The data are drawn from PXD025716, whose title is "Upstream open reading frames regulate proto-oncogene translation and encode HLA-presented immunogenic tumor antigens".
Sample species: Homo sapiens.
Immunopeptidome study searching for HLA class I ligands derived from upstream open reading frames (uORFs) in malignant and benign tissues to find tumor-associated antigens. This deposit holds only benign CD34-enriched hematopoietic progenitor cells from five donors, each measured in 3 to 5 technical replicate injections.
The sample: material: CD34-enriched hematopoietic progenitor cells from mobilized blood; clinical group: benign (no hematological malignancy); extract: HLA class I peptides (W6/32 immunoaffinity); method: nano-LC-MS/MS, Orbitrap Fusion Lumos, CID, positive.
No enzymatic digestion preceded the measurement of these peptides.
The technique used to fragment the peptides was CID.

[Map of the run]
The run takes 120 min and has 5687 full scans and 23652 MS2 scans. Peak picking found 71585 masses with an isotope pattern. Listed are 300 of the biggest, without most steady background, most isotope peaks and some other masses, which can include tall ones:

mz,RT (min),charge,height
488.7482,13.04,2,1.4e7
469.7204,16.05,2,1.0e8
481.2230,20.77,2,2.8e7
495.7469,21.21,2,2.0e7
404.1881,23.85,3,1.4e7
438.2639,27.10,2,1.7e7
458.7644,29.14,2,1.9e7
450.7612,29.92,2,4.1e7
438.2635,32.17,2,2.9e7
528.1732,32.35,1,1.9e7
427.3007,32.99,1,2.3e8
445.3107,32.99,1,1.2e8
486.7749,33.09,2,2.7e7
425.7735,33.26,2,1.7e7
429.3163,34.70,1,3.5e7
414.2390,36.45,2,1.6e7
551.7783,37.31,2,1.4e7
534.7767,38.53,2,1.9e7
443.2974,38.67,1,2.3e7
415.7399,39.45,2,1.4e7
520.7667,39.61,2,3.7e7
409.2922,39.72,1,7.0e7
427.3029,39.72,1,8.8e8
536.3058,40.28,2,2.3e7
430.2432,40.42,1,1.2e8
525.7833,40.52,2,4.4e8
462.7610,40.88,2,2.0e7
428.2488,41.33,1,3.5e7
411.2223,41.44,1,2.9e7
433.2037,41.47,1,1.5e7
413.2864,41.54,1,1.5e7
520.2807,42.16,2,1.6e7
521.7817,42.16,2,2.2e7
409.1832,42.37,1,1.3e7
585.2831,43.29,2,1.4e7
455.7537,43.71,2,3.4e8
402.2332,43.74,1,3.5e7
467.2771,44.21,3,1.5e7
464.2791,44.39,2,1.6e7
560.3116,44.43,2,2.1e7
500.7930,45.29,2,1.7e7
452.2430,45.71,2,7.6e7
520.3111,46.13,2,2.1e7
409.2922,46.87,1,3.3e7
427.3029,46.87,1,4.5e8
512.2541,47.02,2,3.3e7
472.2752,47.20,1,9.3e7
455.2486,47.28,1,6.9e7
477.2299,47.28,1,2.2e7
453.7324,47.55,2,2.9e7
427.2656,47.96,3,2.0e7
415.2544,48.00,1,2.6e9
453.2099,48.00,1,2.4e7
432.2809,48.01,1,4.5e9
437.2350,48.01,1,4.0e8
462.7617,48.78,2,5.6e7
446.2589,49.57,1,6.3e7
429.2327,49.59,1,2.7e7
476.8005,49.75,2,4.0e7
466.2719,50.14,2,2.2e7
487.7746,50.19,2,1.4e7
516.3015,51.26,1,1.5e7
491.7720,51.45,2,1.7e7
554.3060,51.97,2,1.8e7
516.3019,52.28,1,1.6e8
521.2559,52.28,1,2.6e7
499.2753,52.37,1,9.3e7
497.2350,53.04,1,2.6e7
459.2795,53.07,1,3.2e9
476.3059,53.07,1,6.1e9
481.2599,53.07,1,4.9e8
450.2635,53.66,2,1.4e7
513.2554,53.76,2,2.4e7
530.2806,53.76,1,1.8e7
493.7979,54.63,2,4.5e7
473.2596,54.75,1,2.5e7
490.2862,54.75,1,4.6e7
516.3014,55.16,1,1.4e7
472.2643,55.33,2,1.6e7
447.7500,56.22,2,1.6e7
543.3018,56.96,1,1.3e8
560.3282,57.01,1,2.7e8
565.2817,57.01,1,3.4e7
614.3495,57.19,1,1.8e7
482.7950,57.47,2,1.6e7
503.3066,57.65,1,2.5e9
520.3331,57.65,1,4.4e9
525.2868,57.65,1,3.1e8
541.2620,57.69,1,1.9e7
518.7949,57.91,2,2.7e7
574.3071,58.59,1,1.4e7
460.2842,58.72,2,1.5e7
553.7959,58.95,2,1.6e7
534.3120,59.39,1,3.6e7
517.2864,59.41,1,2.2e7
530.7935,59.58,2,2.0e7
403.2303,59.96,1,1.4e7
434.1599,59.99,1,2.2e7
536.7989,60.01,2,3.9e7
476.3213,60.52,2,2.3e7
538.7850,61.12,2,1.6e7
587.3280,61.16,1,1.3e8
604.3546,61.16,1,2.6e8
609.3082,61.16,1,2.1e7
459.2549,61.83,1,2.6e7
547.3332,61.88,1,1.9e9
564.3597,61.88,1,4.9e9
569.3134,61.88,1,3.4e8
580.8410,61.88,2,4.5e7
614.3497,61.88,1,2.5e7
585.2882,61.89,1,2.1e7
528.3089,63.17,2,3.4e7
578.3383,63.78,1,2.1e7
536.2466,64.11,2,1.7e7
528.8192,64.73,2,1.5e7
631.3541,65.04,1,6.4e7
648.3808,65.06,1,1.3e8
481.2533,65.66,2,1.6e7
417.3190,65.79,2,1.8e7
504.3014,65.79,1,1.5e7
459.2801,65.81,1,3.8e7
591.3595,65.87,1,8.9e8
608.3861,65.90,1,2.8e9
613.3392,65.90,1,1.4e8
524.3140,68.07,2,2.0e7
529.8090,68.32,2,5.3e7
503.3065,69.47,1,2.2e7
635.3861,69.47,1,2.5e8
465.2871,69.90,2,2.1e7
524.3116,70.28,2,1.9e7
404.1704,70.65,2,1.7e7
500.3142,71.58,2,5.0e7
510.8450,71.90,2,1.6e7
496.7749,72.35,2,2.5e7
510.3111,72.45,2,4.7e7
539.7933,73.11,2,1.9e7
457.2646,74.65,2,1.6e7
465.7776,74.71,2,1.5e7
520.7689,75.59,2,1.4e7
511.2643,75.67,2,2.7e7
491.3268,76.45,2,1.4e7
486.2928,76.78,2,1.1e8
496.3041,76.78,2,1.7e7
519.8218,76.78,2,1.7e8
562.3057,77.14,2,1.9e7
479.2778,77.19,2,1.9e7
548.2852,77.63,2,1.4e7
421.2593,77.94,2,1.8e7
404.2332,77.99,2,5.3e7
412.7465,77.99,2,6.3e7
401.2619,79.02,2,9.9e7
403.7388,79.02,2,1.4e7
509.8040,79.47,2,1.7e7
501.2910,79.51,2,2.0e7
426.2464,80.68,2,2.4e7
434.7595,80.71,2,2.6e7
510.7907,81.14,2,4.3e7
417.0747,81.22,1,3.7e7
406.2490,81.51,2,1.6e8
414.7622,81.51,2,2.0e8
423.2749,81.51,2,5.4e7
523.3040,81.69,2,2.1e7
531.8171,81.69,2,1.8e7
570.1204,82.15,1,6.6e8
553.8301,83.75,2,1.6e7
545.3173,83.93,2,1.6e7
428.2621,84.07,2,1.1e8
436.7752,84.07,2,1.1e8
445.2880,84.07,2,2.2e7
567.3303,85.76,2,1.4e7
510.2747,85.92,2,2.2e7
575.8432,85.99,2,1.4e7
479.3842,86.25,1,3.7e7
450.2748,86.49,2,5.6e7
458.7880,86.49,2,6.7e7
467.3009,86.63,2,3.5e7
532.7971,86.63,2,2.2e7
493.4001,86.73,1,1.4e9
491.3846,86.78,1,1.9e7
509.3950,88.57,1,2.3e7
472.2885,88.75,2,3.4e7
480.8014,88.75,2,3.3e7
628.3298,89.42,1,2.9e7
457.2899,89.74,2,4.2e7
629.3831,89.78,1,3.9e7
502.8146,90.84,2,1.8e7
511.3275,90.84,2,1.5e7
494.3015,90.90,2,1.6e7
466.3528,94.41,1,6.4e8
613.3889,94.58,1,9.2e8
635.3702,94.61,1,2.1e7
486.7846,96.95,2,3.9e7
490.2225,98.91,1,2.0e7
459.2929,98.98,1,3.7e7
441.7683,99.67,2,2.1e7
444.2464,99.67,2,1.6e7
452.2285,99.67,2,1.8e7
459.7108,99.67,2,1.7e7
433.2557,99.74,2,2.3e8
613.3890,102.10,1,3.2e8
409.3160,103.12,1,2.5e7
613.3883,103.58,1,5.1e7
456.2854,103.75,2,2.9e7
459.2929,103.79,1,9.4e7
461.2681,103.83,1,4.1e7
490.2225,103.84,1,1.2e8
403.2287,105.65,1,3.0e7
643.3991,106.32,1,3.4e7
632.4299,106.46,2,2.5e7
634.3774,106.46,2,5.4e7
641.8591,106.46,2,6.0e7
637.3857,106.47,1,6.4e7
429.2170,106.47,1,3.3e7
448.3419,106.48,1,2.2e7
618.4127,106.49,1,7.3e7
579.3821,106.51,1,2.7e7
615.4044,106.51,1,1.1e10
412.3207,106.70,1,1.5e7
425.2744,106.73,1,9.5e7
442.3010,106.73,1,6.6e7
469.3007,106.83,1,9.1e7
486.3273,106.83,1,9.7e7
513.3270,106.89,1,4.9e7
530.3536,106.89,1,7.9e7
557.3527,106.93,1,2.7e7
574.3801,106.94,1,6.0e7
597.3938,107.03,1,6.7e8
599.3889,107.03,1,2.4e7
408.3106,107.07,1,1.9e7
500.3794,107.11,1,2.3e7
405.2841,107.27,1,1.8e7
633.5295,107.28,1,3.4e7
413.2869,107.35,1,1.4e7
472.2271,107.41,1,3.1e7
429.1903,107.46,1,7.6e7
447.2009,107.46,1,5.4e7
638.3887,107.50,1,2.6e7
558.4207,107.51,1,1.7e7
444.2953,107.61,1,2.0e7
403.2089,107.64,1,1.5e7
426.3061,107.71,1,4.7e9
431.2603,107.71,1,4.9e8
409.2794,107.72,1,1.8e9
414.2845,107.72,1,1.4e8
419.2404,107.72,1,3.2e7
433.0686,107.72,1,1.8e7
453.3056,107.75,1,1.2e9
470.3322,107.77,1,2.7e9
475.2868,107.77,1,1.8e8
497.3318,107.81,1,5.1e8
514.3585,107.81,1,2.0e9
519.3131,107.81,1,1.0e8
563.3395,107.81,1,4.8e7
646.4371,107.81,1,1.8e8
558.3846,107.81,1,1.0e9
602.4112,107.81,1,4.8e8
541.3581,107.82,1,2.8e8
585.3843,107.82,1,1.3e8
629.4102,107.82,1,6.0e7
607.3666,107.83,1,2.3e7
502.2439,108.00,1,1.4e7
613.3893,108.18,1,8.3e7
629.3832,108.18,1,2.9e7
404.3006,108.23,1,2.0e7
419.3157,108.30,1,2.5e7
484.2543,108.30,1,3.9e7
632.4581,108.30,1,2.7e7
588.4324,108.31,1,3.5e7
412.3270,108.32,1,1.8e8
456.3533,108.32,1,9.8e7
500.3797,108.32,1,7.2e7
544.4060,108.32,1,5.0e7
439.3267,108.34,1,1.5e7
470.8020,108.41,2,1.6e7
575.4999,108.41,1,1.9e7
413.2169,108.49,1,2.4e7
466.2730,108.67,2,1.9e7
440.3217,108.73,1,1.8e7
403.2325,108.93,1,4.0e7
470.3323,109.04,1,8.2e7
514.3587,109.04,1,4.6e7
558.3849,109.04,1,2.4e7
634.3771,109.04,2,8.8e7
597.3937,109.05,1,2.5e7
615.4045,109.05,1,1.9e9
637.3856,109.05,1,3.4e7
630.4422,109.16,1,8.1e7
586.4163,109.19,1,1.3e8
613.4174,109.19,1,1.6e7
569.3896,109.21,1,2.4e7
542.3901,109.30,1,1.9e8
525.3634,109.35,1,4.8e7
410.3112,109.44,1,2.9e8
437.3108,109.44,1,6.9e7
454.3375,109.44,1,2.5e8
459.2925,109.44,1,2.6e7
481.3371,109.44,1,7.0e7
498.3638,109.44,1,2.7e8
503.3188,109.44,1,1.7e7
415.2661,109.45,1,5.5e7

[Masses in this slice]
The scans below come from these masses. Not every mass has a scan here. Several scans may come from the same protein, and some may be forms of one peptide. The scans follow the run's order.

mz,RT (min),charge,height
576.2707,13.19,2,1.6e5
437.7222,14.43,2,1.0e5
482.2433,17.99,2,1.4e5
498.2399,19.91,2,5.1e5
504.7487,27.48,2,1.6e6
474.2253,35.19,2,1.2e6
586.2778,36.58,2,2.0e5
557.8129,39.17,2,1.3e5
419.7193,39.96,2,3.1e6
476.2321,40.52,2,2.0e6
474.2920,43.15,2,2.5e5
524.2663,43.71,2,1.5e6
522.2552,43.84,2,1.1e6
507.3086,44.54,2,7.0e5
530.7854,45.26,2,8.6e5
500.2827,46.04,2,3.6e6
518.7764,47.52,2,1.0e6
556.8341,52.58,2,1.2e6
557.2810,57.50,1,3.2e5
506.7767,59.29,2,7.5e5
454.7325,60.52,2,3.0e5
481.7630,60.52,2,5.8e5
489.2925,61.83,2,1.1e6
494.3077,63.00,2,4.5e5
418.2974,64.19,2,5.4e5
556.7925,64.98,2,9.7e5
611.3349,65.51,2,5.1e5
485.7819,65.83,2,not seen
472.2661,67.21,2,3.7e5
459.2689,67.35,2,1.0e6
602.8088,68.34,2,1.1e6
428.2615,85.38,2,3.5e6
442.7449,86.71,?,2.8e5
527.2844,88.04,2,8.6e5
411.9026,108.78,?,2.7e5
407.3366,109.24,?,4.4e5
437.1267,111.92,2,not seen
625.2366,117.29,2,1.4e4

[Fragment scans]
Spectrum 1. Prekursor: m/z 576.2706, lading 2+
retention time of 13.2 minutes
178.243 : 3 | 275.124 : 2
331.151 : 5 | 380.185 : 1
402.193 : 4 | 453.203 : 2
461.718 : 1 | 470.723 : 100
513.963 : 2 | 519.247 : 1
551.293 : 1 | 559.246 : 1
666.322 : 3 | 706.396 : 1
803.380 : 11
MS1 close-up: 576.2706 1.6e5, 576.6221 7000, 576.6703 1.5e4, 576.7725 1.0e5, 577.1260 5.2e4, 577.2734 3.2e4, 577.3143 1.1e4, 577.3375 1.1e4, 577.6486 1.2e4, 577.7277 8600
Proposed sequence: NPHHDNVRY
Posterior probability: 99%
Annotation: y7++ = 470.723; y6 = 803.380; b3-H2O = 331.151; y6++ = 402.193; y5 = 666.322; internal-HH = 275.124; y4 = 551.293; y7-H2O++ = 461.718; y8++ = 519.247

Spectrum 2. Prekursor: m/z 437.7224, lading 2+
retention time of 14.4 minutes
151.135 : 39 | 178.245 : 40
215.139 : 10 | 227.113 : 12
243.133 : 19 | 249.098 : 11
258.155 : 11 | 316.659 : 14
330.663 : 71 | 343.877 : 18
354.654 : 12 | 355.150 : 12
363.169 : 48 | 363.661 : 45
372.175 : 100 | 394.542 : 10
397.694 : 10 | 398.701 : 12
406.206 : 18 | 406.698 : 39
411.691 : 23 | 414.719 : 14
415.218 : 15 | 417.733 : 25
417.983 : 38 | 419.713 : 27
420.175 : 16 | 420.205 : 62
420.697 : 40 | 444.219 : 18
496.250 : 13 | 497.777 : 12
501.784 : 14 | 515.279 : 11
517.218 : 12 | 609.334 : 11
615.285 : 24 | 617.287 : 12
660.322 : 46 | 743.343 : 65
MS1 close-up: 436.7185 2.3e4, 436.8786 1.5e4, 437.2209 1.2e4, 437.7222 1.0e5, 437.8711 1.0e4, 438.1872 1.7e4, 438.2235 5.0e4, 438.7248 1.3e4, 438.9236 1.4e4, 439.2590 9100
Proposed sequence: TRADGNQL
Posterior probability: 99%
Annotation: b7++ = 372.175; b7 = 743.343; b7-H2O++ = 363.169; b7-NH3++ = 363.661; b6 = 615.285; y2-NH3 = 243.133; b4 = 444.219; y6 = 617.287; b2 = 258.155

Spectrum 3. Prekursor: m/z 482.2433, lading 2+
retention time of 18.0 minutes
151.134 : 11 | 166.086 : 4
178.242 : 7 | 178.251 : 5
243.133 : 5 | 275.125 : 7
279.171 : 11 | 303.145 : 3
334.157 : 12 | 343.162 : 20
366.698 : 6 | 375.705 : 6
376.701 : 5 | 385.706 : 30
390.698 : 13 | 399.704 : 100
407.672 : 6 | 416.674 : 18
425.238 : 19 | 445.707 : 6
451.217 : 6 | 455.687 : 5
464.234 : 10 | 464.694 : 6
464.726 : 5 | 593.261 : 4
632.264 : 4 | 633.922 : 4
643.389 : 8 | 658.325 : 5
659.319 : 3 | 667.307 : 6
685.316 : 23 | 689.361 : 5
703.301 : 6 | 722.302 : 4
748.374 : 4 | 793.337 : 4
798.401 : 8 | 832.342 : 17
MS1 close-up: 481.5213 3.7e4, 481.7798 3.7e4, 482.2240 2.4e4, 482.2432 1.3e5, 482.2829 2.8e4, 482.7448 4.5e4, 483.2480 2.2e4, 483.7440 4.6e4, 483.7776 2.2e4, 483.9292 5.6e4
Proposed sequence: HHHSSVIF
Posterior probability: 85%
Annotation: b7++ = 399.704; b6 = 685.316; b6++ = 343.162; b7-H2O++ = 390.698; b6-H2O++ = 334.157; y2 = 279.171; b7 = 798.401; b2 = 275.125; b6-H2O = 667.307; y6 = 689.361; y1 = 166.086

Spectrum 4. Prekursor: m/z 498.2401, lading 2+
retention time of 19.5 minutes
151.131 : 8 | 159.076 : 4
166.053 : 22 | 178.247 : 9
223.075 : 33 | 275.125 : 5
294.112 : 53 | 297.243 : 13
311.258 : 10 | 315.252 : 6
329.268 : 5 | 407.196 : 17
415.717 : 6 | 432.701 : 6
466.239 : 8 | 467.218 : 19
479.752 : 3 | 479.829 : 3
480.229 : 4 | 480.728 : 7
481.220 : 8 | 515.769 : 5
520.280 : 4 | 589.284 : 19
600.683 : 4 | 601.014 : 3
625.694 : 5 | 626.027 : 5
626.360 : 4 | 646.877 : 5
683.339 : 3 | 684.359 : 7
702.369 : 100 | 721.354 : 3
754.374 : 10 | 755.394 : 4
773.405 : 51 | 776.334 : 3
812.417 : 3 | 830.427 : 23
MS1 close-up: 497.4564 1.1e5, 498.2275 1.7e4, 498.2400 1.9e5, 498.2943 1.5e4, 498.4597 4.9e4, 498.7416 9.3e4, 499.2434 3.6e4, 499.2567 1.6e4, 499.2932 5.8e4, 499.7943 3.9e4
Proposed sequence: HHSNLIAGM(+15.99)
Posterior probability: 99%
Annotation: b6 = 702.369; y3 = 294.112; b7 = 773.405; y2 = 223.075; b8 = 830.427; y1 = 166.053; b5 = 589.284; y4 = 407.196; prec-CH4SO++ = 466.239; b6-H2O = 684.359; b8++ = 415.717; b2 = 275.125; b7-H2O = 755.394; y2-CH4SO = 159.076; y5 = 520.280; b8-H2O = 812.417; y7 = 721.354

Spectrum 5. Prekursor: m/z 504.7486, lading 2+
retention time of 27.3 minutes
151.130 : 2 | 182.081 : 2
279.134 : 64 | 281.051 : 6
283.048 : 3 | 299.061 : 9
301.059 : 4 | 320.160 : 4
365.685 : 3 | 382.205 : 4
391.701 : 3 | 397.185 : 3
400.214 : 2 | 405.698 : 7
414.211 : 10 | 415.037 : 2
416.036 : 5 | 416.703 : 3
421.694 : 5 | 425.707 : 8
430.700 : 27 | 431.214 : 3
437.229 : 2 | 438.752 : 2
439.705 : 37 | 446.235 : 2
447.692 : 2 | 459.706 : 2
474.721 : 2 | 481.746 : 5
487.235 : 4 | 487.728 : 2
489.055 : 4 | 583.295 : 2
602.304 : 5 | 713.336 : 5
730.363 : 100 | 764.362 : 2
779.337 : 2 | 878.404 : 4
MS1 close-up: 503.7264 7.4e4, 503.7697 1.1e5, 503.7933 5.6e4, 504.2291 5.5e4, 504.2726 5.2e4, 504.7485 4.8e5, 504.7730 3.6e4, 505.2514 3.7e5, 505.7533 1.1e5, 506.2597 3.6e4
Proposed sequence: FPRSNQPY
Posterior probability: 99%
Annotation: b6 = 730.363; y2 = 279.134; b7++ = 414.211; b7-NH3++ = 405.698; b5 = 602.304; b6-NH3 = 713.336; y7++ = 431.214; b6++ = 365.685; internal-PRSNQ = 583.295; y6 = 764.362; y1 = 182.081

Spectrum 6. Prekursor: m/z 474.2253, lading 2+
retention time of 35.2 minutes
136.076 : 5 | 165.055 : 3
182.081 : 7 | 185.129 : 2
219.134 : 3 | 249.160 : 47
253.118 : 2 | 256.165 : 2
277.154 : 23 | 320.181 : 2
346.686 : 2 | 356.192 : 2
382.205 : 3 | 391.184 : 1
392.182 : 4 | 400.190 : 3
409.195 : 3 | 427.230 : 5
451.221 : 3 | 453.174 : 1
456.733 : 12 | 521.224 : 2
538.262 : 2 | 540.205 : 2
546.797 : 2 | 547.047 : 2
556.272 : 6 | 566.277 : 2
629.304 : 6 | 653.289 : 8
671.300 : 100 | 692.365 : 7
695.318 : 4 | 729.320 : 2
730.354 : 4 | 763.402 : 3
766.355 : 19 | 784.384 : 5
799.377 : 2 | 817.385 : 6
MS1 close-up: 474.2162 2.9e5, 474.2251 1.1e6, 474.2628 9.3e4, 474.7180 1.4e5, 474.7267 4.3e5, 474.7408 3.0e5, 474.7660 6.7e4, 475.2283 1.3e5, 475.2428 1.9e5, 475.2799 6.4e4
Proposed sequence: YLDEAHSI
Posterior probability: 60%
Alternatives: YIDEAHSI [35%]
The I/L forms fit the peaks equally well.
Annotation for the leading candidate: y6 = 671.300; a2 = 249.160; b2 = 277.154; y6-H2O = 653.289; y5 = 556.272; imm. Y = 136.076; y7 = 784.384; y4 = 427.230; b3 = 392.182; y2 = 219.134; b4 = 521.224; b6 = 729.320; y3 = 356.192; y5-H2O = 538.262; internal-DEAH = 453.174

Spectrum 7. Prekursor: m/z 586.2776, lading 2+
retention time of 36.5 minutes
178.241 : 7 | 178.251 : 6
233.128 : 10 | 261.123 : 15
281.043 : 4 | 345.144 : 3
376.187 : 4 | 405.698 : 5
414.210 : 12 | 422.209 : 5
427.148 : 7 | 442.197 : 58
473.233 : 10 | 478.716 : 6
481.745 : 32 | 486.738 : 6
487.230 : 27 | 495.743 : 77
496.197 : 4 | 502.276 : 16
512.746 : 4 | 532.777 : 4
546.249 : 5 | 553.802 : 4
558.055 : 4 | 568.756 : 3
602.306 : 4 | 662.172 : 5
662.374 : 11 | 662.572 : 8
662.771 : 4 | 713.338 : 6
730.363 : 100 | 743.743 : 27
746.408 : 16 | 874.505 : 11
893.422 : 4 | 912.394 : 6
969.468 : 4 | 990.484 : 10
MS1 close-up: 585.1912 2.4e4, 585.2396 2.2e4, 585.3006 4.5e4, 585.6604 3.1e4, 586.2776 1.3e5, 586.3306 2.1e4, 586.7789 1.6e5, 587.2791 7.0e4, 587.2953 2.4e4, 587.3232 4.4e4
Against scan 5, the neutral mass is about 163.06 Da heavier. Recurring here: scan 5's b5, b6 and b7++. Moved by the same mass, divided by the ion's charge: scan 5's y1 to 345.144 (y2 here), y2 to 442.197 (y3 here), y7++ to 512.746 (y8++ here).
Proposed sequence: FPRSNQPYY
Posterior probability: 95%
Annotation: b6 = 730.363; b8++ = 495.743; y3 = 442.197; b8-NH3++ = 487.230; internal-PY = 261.123; b7++ = 414.210; internal-PY-CO = 233.128; b8 = 990.484; b6-NH3 = 713.338; b8-H2O++ = 486.738; b7-NH3++ = 405.698; y8++ = 512.746; b5 = 602.306; y2 = 345.144

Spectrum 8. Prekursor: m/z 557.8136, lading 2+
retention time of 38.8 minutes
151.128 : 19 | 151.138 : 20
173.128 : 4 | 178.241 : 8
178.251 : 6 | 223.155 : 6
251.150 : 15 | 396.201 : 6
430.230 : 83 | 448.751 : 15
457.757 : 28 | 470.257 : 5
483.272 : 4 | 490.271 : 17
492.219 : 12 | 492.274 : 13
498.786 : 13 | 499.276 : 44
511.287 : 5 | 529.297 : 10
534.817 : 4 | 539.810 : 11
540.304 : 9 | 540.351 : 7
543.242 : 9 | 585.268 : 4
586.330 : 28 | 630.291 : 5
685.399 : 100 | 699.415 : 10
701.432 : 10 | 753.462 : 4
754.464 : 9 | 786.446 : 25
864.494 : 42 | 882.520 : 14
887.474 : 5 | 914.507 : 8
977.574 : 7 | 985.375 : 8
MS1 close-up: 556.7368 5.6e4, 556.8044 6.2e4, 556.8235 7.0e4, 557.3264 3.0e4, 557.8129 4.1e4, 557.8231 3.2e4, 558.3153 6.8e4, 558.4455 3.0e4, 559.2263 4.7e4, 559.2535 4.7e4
Proposed sequence: SLQSLRPSQV
Posterior probability: 99%
Annotation: b6 = 685.399; y4 = 430.230; b9++ = 499.276; y8++ = 457.757; y5 = 586.330; y7 = 786.446; b9-H2O++ = 490.271; y8-H2O++ = 448.751; b5 = 529.297; y6 = 699.415; y8 = 914.507; b5-H2O = 511.287; a2 = 173.128

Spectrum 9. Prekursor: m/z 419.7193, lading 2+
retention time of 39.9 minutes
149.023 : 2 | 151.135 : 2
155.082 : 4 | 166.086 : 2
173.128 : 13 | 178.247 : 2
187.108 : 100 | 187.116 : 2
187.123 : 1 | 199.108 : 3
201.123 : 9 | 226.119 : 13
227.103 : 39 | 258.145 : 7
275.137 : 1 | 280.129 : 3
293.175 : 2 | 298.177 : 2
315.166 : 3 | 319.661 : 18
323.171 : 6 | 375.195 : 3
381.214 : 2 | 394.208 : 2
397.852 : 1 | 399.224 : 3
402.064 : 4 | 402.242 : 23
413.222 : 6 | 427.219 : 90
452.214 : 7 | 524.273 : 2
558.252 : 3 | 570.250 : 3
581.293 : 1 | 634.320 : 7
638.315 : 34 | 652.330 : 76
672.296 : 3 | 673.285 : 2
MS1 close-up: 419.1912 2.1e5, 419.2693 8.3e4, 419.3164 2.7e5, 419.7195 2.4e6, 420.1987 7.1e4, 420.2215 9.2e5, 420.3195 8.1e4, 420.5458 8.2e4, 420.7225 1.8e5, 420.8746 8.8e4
Proposed sequence: SLPEPGAPA
Posterior probability: 99%
Annotation: y2 = 187.108; b4 = 427.219; b7 = 652.330; internal-PE = 227.103; y7 = 638.315; a2 = 173.128; internal-PGA = 226.119; b2 = 201.123; y3 = 258.145; internal-PEPGA = 452.214; b7-H2O = 634.320; internal-PGAP = 323.171; internal-PG = 155.082; internal-PE-CO = 199.108; y4 = 315.166; a4 = 399.224; b5 = 524.273; b3 = 298.177; b6 = 581.293

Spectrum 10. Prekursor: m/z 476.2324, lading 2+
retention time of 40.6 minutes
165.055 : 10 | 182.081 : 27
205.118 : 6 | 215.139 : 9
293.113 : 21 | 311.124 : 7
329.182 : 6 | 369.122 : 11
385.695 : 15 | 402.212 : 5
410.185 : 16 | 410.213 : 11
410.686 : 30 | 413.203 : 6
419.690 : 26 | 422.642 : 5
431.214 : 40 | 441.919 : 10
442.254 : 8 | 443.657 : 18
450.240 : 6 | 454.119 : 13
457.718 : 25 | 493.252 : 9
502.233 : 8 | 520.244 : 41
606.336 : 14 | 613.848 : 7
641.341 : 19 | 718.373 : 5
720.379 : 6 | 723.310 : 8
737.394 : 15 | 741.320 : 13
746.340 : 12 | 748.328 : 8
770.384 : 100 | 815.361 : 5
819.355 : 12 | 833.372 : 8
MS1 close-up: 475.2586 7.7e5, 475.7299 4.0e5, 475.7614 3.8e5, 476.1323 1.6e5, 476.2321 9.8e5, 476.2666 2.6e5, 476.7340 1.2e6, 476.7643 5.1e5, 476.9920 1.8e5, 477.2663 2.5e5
Proposed sequence: IPFWPEY
Posterior probability: 40%
Alternatives: LPFSSHTY [20%]; HAGLVYEY [5%]
The evidence is split between these peptides.
Annotation for the leading candidate: b6 = 770.384; y1 = 182.081; y2-H2O = 293.113; b5 = 641.341; y5 = 741.320; y5-H2O = 723.310; y2 = 311.124
Further peaks fit a co-eluting peptide: M(+15.99)LTGTPESV/2 at m/z 475.73, with y2 = 205.118; y4 = 431.214; b5 = 520.244; b7 = 746.340; b8 = 833.372

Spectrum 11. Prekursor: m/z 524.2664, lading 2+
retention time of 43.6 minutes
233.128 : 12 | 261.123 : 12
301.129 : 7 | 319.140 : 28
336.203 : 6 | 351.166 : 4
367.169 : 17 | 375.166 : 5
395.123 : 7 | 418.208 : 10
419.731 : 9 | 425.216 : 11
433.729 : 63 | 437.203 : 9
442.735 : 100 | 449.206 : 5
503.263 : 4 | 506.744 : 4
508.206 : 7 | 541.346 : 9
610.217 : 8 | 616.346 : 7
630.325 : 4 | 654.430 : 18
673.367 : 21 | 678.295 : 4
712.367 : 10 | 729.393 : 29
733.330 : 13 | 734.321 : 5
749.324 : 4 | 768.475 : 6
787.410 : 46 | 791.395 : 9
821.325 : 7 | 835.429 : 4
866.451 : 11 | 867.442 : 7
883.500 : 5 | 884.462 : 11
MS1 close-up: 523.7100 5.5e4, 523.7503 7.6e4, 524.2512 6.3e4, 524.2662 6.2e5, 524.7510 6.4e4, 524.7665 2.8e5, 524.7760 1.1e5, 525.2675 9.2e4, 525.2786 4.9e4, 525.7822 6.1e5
Proposed sequence: YPNGVVVHY
Posterior probability: 99%
Annotation: y8++ = 442.735; b8++ = 433.729; y7 = 787.410; b7 = 729.393; y2 = 319.140; y6 = 673.367; b2 = 261.123; a2 = 233.128; b8-NH3++ = 425.216; y8 = 884.462; b8 = 866.451; y3 = 418.208; b7-NH3 = 712.367; y2-H2O = 301.129; y5 = 616.346; y8-NH3 = 867.442; internal-VVH = 336.203; b3 = 375.166; b6 = 630.325

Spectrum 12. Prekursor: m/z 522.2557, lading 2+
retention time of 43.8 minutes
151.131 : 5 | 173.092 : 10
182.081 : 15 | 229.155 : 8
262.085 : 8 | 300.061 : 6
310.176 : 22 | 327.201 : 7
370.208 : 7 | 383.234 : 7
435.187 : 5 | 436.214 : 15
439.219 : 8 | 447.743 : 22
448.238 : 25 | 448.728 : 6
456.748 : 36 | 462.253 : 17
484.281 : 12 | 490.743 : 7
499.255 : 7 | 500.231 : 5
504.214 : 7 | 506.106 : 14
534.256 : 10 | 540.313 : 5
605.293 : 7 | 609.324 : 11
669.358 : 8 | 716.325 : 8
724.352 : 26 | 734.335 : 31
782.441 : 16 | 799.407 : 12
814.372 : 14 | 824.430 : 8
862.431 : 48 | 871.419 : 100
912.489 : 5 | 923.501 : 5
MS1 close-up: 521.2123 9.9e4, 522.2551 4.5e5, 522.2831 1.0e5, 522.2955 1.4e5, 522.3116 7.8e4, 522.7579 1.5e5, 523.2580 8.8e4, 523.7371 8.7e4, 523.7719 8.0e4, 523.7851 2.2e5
Proposed sequence: TAFDVAEKY
Posterior probability: 99%
Annotation: y7 = 871.419; b8 = 862.431; b7 = 734.335; y6 = 724.352; y2 = 310.176; y1 = 182.081; y7++ = 436.214; y5 = 609.324; b2 = 173.092; b5 = 534.256; y3 = 439.219; b7-H2O = 716.325; b6 = 605.293; b4 = 435.187

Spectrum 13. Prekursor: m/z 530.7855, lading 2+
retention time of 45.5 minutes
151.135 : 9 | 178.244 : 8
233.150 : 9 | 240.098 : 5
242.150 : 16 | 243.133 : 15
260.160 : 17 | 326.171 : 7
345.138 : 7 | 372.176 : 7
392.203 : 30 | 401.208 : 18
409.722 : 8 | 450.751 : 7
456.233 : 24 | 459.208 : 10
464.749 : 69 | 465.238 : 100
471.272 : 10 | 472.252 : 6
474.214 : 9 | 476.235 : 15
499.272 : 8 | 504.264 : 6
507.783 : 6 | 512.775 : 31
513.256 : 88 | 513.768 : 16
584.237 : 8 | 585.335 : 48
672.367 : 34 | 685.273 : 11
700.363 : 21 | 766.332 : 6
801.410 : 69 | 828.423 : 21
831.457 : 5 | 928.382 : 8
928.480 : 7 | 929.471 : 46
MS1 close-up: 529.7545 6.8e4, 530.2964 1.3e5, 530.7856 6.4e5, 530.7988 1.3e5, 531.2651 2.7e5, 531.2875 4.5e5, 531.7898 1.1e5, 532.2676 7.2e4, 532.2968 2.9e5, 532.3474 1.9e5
Proposed sequence: RLSDLSEQL
Posterior probability: 85%
Alternatives: RIDSLSEQI [15%]
The evidence is split between these peptides.
Annotation for the leading candidate: b8++ = 465.238; b7 = 801.410; b5 = 585.335; b8 = 929.471; b6 = 672.367; b7-H2O++ = 392.203; b8-H2O++ = 456.233; b7++ = 401.208; y2 = 260.160; y2-H2O = 242.150; y2-NH3 = 243.133; y4 = 476.235; y4-NH3 = 459.208; internal-SEQ = 345.138; y3-NH3 = 372.176; b4 = 472.252

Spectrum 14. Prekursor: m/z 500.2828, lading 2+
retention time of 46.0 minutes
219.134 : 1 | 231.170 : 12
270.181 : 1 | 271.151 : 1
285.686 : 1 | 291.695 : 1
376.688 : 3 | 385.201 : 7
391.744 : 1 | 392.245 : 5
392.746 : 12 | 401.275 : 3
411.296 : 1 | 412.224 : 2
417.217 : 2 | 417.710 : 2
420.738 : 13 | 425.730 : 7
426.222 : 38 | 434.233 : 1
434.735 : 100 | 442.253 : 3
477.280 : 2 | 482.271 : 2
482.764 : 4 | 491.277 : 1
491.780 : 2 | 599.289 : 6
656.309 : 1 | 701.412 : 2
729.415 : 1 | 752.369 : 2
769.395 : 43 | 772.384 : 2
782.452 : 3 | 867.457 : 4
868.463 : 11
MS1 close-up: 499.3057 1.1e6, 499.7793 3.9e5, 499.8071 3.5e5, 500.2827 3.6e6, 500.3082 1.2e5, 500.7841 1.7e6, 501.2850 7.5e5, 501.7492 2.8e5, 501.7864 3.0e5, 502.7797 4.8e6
Proposed sequence: NRDNVGLVL
Posterior probability: 80%
Alternatives: NRAQELGVL [15%]
The evidence is split between these peptides.
Annotation for the leading candidate: b8++ = 434.735; b7 = 769.395; b8-NH3++ = 426.222; y2 = 231.170; b8 = 868.463; b8-H2O++ = 425.730; b7++ = 385.201; b5 = 599.289; y4 = 401.275; b7-NH3++ = 376.688; b7-NH3 = 752.369; prec-H2O++ = 491.277; internal-VGL = 270.181; b6 = 656.309; b2 = 271.151; y7 = 729.415

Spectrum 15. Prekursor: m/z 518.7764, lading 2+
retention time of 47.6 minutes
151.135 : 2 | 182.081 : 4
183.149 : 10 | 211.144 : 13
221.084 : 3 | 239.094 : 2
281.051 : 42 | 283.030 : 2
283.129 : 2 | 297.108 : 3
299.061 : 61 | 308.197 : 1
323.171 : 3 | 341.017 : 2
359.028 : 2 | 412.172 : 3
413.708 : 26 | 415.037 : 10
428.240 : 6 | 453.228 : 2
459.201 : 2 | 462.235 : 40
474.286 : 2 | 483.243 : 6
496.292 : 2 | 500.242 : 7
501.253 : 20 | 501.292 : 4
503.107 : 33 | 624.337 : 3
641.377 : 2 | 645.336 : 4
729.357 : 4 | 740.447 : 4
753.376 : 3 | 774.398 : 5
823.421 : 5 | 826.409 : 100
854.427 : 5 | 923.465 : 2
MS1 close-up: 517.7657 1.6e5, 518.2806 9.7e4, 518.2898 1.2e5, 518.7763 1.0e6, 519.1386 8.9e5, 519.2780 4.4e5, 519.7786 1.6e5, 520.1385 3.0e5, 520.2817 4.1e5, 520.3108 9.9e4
Proposed sequence: LPPPVHVDY
Posterior probability: 99%
Annotation: y7 = 826.409; y8++ = 462.235; y7++ = 413.708; b2 = 211.144; a2 = 183.149; b8++ = 428.240; b7 = 740.447; y1 = 182.081; internal-PPVHVD = 645.336; y6 = 729.357; y2 = 297.108; y8 = 923.465; b6 = 641.377; y8-H2O++ = 453.228; b3 = 308.197

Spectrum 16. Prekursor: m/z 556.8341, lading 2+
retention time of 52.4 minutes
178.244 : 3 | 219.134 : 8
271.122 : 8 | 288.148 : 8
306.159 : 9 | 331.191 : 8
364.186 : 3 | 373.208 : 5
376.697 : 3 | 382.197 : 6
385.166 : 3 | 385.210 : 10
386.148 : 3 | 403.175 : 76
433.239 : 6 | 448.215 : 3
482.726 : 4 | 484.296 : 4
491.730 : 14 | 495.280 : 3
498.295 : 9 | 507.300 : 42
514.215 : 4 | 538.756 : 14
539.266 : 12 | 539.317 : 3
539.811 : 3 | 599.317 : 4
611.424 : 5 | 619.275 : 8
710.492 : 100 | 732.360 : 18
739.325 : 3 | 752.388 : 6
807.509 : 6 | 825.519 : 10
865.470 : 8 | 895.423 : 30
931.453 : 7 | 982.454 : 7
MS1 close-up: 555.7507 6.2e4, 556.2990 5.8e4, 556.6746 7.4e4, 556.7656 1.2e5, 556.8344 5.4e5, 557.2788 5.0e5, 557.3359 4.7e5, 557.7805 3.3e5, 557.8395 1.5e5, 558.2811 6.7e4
Proposed sequence: MRDPIRILV
Posterior probability: 99%
Annotation: y6 = 710.492; b3 = 403.175; b6++ = 385.210; y7 = 825.519; b8++ = 498.295; b2 = 288.148; b7-NH3 = 865.470; b2-NH3 = 271.122; b6-NH3 = 752.388; b7-NH3++ = 433.239; y7-H2O = 807.509; b3-NH3 = 386.148; b6-NH3++ = 376.697; b3-H2O = 385.166
Further peaks fit a co-eluting peptide: KM(+15.99)DEVLYSI/2 at m/z 557.28, with y2 = 219.134; y3 = 382.197; y4 = 495.280; b5 = 619.275; b6 = 732.360; b7 = 895.423; b8 = 982.454

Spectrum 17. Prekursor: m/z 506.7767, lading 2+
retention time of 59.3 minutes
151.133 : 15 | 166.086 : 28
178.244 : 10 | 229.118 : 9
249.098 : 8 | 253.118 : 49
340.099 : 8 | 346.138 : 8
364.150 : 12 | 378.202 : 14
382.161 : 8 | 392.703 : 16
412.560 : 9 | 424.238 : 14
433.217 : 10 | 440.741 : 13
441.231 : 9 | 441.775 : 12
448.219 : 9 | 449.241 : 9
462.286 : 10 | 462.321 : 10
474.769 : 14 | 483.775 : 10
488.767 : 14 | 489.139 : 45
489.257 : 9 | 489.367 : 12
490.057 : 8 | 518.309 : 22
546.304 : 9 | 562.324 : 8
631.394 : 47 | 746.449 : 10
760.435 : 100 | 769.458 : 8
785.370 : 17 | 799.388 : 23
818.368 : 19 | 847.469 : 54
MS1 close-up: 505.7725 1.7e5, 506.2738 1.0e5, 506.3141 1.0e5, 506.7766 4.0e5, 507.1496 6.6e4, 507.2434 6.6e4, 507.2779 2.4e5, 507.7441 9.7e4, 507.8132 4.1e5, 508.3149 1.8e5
Proposed sequence: LPHGLIESF
Posterior probability: 99%
Annotation: b7 = 760.435; b8 = 847.469; y2 = 253.118; b6 = 631.394; y1 = 166.086; b5 = 518.309; y7-H2O++ = 392.703; b8++ = 424.238; y3-H2O = 364.150; y8-H2O++ = 441.231; y3 = 382.161

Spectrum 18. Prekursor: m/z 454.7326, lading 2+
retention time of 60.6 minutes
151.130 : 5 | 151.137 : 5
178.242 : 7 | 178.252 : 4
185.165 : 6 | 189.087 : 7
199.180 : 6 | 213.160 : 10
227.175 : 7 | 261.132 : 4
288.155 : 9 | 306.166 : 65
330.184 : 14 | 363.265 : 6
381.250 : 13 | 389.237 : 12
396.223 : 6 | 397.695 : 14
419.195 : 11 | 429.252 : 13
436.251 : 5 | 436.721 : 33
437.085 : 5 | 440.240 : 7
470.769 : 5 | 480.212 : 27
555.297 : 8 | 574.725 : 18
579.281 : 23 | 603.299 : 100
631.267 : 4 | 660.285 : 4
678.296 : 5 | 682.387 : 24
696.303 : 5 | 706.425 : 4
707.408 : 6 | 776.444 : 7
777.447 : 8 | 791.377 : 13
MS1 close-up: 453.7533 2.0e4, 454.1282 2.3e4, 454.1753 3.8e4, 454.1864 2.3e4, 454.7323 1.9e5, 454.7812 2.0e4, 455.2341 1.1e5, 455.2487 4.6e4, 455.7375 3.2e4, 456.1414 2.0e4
Proposed sequence: LLCVGASVM(+15.99)
Posterior probability: 90%
Annotation: y5 = 480.212; y6 = 579.281; b3 = 330.184; b4 = 429.252; y3-CH4SO = 288.155; b2 = 227.175; a2 = 199.180

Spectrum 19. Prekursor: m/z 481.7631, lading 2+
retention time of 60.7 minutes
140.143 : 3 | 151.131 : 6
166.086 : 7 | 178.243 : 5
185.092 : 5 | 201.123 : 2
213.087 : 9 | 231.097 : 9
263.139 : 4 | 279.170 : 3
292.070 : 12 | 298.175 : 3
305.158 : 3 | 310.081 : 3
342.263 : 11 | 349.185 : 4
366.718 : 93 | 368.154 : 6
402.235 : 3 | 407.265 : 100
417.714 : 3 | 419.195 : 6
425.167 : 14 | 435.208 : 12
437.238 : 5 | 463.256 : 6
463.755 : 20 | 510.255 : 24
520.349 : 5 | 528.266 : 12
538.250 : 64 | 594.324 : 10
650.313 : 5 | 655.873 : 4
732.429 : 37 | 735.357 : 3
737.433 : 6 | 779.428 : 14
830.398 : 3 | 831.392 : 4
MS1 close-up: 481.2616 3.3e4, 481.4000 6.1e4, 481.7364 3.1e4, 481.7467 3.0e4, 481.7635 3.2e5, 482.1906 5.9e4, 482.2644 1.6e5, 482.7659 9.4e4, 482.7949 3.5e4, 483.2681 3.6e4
Proposed sequence: ETPDIKLF
Posterior probability: 99%
Annotation: y3 = 407.265; y6++ = 366.718; b5-H2O = 538.250; y6 = 732.429; b7-H2O = 779.428; b4-H2O = 425.167; b2-H2O = 213.087; b2 = 231.097; y1 = 166.086; y4 = 520.349; y2 = 279.170

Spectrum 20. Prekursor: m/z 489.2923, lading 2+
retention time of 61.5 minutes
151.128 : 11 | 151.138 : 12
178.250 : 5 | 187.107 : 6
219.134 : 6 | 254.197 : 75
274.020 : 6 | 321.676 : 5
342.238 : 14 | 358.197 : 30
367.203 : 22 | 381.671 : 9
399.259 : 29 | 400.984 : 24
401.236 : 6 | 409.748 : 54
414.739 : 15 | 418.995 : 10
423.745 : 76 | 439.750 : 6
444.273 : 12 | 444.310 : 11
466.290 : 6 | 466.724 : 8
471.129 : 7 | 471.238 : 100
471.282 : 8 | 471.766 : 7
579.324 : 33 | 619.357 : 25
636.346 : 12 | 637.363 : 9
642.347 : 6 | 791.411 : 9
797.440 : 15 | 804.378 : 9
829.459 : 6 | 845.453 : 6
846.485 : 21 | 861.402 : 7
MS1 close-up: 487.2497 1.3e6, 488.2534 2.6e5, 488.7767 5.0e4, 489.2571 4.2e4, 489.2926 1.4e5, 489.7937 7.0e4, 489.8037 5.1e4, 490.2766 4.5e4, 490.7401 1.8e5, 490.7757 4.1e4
Proposed sequence: QHSLLGPIL
Posterior probability: 99%
Annotation: b8++ = 423.745; b5 = 579.324; b7-H2O++ = 358.197; y4 = 399.259; b7++ = 367.203; b8 = 846.485; b8-H2O++ = 414.739; y3 = 342.238; b6 = 636.346; b8-NH3 = 829.459

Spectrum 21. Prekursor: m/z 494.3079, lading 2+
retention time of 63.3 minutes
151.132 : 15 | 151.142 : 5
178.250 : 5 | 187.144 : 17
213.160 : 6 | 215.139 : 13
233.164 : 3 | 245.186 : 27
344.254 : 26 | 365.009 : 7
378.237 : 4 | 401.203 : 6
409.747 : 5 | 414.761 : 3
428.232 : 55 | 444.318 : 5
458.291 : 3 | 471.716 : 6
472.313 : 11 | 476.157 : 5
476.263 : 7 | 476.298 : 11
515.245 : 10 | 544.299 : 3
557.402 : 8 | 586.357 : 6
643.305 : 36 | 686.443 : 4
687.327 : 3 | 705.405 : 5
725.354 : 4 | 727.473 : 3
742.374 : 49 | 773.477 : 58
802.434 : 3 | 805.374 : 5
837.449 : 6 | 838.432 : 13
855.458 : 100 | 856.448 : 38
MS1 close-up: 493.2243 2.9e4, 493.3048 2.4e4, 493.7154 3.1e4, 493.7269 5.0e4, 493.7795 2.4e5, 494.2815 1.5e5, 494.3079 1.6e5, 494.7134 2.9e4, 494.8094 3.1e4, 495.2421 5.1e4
Proposed sequence: TLSEIKALL
Posterior probability: 99%
Annotation: y7 = 773.477; y2 = 245.186; a2 = 187.144; b2 = 215.139; y5 = 557.402; y4 = 444.318; y6 = 686.443; y7-H2O++ = 378.237; b5 = 544.299
Further peaks fit a co-eluting peptide: ALDTNQVLL/2 at m/z 493.78, with y3 = 344.254; b4 = 401.203; y4 = 472.313; b5 = 515.245; y5 = 586.357; b6 = 643.305; b7 = 742.374; y7 = 802.434; b8 = 855.458

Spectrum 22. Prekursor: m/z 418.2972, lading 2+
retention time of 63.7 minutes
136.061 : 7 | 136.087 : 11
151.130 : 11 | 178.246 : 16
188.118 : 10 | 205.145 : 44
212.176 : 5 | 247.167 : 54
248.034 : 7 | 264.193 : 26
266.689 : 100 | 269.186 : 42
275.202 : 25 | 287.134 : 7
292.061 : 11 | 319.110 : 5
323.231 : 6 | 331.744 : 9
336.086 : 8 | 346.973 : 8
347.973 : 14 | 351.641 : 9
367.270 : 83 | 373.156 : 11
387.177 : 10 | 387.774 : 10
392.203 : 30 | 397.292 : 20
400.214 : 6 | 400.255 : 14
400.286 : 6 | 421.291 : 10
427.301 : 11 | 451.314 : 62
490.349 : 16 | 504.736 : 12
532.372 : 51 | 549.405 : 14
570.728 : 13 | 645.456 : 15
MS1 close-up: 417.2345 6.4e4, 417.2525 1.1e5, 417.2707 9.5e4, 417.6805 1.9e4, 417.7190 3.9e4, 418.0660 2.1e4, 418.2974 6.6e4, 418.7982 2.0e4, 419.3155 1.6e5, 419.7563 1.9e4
Proposed sequence: unknown

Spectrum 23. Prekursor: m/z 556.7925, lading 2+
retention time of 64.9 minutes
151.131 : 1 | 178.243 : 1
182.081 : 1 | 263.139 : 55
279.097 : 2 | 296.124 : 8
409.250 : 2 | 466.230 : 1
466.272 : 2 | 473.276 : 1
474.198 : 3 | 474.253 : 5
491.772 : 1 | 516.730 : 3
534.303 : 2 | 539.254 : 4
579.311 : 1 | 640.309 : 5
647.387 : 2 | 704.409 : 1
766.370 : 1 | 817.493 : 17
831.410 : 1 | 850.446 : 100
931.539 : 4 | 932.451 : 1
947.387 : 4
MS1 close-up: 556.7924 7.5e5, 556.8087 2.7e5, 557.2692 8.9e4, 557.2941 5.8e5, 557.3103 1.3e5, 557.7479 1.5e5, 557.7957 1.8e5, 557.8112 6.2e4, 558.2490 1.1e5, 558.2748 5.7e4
Proposed sequence: LPHYEPIPF
Posterior probability: 90%
Annotation: b7 = 850.446; y2 = 263.139; b8++ = 474.253; b5 = 640.309; y4 = 473.276
Further peaks fit a co-eluting peptide: HPLSVLGINY/2 at m/z 556.81, with y1 = 182.081; y2 = 296.124; y4 = 466.230; b5 = 534.303; y5 = 579.311; b6 = 647.387; b7 = 704.409; b8 = 817.493; b9 = 931.539

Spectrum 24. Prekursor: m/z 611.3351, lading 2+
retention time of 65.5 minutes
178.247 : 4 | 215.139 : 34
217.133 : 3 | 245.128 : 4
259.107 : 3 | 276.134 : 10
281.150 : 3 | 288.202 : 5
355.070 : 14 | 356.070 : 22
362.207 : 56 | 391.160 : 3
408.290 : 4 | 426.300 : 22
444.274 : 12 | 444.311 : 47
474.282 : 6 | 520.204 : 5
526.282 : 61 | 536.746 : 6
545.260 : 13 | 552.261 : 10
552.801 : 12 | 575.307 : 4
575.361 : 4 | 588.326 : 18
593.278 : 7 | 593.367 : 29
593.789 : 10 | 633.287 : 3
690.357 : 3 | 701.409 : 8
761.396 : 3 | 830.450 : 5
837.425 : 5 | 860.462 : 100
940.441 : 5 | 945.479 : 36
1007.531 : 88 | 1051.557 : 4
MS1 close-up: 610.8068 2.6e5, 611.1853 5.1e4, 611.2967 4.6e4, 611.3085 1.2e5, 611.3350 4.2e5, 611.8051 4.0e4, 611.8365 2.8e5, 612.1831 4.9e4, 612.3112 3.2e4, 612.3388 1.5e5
Proposed sequence: GLPENHIVFPV
Posterior probability: 99%
Annotation: b8 = 860.462; b9 = 1007.531; y9++ = 526.282; y3 = 362.207; y2 = 215.139; b10++ = 552.801; y9 = 1051.557; internal-FP = 245.128; internal-PENHIV = 690.357; internal-FP-CO = 217.133; b7 = 761.396
Further peaks fit a co-eluting peptide: FQDEINWRL/2 at m/z 610.81, with b2 = 276.134; y2 = 288.202; b3 = 391.160; y3 = 474.282; b4 = 520.204; y4 = 588.326; b5 = 633.287; y5 = 701.409; y6 = 830.450; y7 = 945.479

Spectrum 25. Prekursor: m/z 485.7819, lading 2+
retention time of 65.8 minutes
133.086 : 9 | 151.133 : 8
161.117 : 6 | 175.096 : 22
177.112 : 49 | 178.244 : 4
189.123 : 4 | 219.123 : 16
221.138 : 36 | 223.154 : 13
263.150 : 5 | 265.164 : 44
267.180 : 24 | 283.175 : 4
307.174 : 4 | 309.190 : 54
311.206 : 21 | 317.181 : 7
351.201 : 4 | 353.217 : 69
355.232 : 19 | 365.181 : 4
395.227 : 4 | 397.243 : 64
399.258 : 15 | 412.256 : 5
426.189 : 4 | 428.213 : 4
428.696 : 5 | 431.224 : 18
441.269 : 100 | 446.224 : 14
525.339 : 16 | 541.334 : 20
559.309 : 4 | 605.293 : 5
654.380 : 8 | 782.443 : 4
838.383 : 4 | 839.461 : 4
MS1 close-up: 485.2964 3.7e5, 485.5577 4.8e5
Proposed sequence: ILANLEQGL
Posterior probability: 90%
Annotation: b5 = 525.339; y4 = 446.224; b6 = 654.380; y3 = 317.181; b4 = 412.256; b8 = 839.461; b7 = 782.443; y5 = 559.309; y2 = 189.123; b4-NH3 = 395.227; y4-H2O = 428.213

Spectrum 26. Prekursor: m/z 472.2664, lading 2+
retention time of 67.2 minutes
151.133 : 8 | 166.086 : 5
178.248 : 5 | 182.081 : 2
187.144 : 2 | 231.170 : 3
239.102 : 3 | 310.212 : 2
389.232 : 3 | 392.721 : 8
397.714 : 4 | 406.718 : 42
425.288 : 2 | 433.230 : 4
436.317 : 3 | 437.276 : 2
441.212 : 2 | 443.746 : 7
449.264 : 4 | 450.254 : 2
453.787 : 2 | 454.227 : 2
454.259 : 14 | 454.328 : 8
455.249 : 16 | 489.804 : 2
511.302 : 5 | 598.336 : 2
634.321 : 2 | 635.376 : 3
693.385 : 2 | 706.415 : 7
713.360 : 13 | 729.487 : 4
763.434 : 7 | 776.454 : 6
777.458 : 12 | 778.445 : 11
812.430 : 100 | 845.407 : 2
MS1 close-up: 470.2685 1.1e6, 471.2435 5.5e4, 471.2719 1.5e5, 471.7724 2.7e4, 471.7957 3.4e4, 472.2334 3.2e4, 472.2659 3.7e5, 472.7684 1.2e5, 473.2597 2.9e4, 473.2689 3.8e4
Proposed sequence: IHFLSDVL
Posterior probability: 99%
Annotation: b7 = 812.430; b7++ = 406.718; b6 = 713.360; b4 = 511.302; b7-H2O++ = 397.714; y4 = 433.230; y2 = 231.170; y6 = 693.385; b5 = 598.336

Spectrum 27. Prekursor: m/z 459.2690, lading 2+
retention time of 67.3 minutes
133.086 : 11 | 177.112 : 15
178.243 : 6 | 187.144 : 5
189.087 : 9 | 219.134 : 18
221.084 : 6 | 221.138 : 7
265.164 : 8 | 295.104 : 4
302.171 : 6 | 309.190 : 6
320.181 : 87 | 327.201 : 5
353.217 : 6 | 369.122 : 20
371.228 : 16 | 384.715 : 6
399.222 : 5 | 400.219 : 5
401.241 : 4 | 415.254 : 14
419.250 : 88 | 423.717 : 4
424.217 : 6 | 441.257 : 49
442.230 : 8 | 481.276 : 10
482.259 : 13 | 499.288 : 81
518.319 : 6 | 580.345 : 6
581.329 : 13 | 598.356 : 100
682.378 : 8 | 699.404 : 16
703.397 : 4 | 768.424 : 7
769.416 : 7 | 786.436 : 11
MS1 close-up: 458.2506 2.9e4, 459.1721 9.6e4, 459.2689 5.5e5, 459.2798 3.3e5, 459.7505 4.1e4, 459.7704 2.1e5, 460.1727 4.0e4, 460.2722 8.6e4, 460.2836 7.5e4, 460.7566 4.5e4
Proposed sequence: TLANVVTSL
Posterior probability: 98%
Annotation: b6 = 598.356; y4 = 419.250; y3 = 320.181; b5 = 499.288; y2 = 219.134; b7 = 699.404; b6-NH3 = 581.329; b5-NH3 = 482.259; b8 = 786.436; b5-H2O = 481.276; internal-TS = 189.087; b7-NH3 = 682.378; b8-NH3 = 769.416; b8-H2O = 768.424; y5 = 518.319; y3-H2O = 302.171; b6-H2O = 580.345; b4 = 400.219; a2 = 187.144; y7 = 703.397; y4-H2O = 401.241

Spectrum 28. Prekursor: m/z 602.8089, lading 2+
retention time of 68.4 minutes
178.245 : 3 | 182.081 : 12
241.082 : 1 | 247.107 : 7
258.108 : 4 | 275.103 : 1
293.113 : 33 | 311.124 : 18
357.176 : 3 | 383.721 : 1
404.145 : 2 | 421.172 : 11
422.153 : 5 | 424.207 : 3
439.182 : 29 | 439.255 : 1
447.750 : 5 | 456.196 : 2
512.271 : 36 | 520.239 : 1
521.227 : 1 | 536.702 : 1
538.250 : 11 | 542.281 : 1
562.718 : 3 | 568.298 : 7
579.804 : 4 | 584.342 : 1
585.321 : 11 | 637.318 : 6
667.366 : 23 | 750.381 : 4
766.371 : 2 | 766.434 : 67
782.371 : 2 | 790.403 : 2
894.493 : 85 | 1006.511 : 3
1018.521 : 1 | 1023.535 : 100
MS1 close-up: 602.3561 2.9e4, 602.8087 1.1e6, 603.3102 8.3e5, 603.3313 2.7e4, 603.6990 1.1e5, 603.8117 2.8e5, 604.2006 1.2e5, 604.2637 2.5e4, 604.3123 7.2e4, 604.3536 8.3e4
Proposed sequence: VPLEEVVQEY
Posterior probability: 98%
Annotation: b9 = 1023.535; b8 = 894.493; b7 = 766.434; y2-H2O = 293.113; y3 = 439.182; b6 = 667.366; y2 = 311.124; y1 = 182.081; y3-H2O = 421.172; y4 = 538.250; b5 = 568.298; y5 = 637.318; y3-NH3 = 422.153; internal-QE = 258.108; b9-NH3 = 1006.511; internal-VQE = 357.176; b4 = 439.255; y4-NH3 = 521.227; y4-H2O = 520.239

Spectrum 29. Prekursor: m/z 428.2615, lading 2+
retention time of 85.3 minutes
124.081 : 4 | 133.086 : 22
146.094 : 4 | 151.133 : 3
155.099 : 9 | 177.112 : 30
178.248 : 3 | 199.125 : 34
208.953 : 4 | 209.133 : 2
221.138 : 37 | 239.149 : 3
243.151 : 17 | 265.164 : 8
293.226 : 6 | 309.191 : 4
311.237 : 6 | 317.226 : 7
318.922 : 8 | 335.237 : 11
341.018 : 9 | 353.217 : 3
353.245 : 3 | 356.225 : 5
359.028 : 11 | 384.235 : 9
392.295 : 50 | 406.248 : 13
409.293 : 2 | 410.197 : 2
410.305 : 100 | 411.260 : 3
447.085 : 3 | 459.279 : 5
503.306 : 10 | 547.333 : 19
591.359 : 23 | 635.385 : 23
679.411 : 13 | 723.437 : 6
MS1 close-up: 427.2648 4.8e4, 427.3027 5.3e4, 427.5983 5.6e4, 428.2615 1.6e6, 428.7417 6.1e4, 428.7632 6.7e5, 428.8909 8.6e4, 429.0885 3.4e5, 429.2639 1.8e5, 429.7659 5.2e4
Proposed sequence: not identified

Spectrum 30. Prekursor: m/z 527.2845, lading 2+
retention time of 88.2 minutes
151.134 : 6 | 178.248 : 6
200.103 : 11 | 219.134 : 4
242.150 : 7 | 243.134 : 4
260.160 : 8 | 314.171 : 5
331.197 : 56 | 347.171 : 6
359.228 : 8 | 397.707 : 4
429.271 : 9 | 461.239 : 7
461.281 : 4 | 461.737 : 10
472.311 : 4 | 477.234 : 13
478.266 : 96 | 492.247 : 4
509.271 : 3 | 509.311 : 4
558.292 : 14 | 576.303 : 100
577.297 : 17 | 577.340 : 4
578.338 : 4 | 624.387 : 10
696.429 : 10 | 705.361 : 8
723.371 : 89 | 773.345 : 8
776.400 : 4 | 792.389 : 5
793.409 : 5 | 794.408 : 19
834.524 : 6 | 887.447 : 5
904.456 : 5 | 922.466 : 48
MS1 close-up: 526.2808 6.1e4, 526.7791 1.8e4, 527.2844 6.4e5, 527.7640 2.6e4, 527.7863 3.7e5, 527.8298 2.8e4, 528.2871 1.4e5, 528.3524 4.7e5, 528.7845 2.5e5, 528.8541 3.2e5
Proposed sequence: FLSEVFAQL
Posterior probability: 99%
Annotation: b5 = 576.303; y4 = 478.266; b6 = 723.371; y3 = 331.197; b8 = 922.466; b7 = 794.408; b5-H2O = 558.292; b4 = 477.234; internal-AQ = 200.103; b6-H2O = 705.361; y2 = 260.160; y2-H2O = 242.150; y4-NH3 = 461.239; internal-FAQ = 347.171; y7 = 793.409; b8-H2O = 904.456; y3-NH3 = 314.171; b7-H2O = 776.400; y5 = 577.340; y2-NH3 = 243.134

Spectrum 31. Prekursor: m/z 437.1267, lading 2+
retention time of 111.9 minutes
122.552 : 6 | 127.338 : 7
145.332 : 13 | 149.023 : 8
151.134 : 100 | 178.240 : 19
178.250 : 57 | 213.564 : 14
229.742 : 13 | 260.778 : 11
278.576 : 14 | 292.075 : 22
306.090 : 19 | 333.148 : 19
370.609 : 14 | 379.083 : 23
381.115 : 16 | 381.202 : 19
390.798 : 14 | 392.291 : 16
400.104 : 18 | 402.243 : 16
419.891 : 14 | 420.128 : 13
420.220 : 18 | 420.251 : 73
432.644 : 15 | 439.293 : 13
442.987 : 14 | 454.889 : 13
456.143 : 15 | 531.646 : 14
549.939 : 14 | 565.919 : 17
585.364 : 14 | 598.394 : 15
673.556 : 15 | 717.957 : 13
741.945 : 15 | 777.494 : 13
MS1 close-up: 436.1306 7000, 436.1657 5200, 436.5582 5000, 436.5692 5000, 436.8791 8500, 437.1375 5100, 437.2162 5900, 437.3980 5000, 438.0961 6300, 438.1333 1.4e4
Proposed sequence: unknown

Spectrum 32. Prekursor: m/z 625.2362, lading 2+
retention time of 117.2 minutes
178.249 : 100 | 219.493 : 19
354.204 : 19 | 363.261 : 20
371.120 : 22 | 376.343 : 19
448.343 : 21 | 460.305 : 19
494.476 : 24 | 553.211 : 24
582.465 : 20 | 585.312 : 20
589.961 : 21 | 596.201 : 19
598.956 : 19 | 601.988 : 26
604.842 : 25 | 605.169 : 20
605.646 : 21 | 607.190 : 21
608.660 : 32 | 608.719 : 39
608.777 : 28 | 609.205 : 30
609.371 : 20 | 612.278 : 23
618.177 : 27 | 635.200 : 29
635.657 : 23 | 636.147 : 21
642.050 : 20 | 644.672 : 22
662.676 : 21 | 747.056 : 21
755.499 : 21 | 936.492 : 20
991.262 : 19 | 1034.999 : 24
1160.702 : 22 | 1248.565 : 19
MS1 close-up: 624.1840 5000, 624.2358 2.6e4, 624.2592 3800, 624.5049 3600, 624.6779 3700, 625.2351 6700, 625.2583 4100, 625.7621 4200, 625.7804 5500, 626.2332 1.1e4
Proposed sequence: no peptide assigned

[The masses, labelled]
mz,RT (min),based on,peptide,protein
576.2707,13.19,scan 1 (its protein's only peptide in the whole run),NPHHDNVRY,MFF (rests on one peptide)
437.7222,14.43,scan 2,TRADGNQL,CD109
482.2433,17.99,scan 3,HHHSSVIF,CD109
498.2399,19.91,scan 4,HHSNLIAGM(+15.99),ACSL4
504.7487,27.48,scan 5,FPRSNQPY,CAPRIN1
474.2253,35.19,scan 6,YLDEAHSI (I or L uncertain),SPTLC2 (or a close relative)
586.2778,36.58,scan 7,FPRSNQPYY,CAPRIN1
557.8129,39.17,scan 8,SLQSLRPSQV,WDFY4
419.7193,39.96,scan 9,SLPEPGAPA,PRAM1
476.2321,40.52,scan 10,IPFWPEY (only a guess),-
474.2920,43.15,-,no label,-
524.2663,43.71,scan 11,YPNGVVVHY,VPS39
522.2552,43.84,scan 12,TAFDVAEKY,ACTN1
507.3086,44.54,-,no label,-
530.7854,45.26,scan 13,RLSDLSEQL,AKAP9
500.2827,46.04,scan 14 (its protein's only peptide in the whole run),NRDNVGLVL (uncertain),"ANGEL1, if the peptide is right (rests on one peptide)"
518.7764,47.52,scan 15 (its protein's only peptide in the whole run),LPPPVHVDY,GTF2H3 (rests on one peptide)
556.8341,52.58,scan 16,MRDPIRILV,EIF4A1 (or a close relative)
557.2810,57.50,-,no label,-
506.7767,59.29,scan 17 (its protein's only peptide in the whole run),LPHGLIESF,GTPBP6 (rests on one peptide)
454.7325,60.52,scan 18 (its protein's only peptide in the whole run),LLCVGASVM(+15.99),SERINC1 (rests on one peptide)
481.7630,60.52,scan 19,ETPDIKLF,RPS5
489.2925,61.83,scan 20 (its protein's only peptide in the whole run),QHSLLGPIL,PARP16 (rests on one peptide)
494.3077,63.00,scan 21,TLSEIKALL,ACTN1
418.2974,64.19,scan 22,no label,-
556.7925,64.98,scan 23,LPHYEPIPF,OCIAD1
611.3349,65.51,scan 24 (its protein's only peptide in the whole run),GLPENHIVFPV,LCN2 (rests on one peptide)
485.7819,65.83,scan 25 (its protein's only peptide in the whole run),ILANLEQGL,TRAPPC12 (rests on one peptide)
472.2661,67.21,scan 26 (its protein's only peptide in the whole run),IHFLSDVL,LANCL2 (rests on one peptide)
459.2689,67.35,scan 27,TLANVVTSL,NR2C2 (or a close relative)
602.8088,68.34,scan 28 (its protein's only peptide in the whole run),VPLEEVVQEY,TRIM41 (rests on one peptide)
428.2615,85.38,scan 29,no label,-
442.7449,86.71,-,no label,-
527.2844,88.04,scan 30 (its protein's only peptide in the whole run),FLSEVFAQL,PPP4R3B (rests on one peptide)
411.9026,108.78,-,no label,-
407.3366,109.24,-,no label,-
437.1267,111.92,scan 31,no label,-
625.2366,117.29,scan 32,no label,-

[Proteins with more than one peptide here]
- Scans 2 and 3: 2 peptides of CD109 antigen (CD109, Q6YHK3). These scans cover residues 373-380 and 1424-1431 of its 1445 residues.
- Scans 5 and 7: 2 peptides of Caprin-1 (CAPRIN1, Q14444). These scans cover residues 597-605 of its 709 residues.
- Scans 12 and 21: 2 peptides of Alpha-actinin-1 (ACTN1, P12814). These scans cover residues 207-215 and 426-434 of its 892 residues.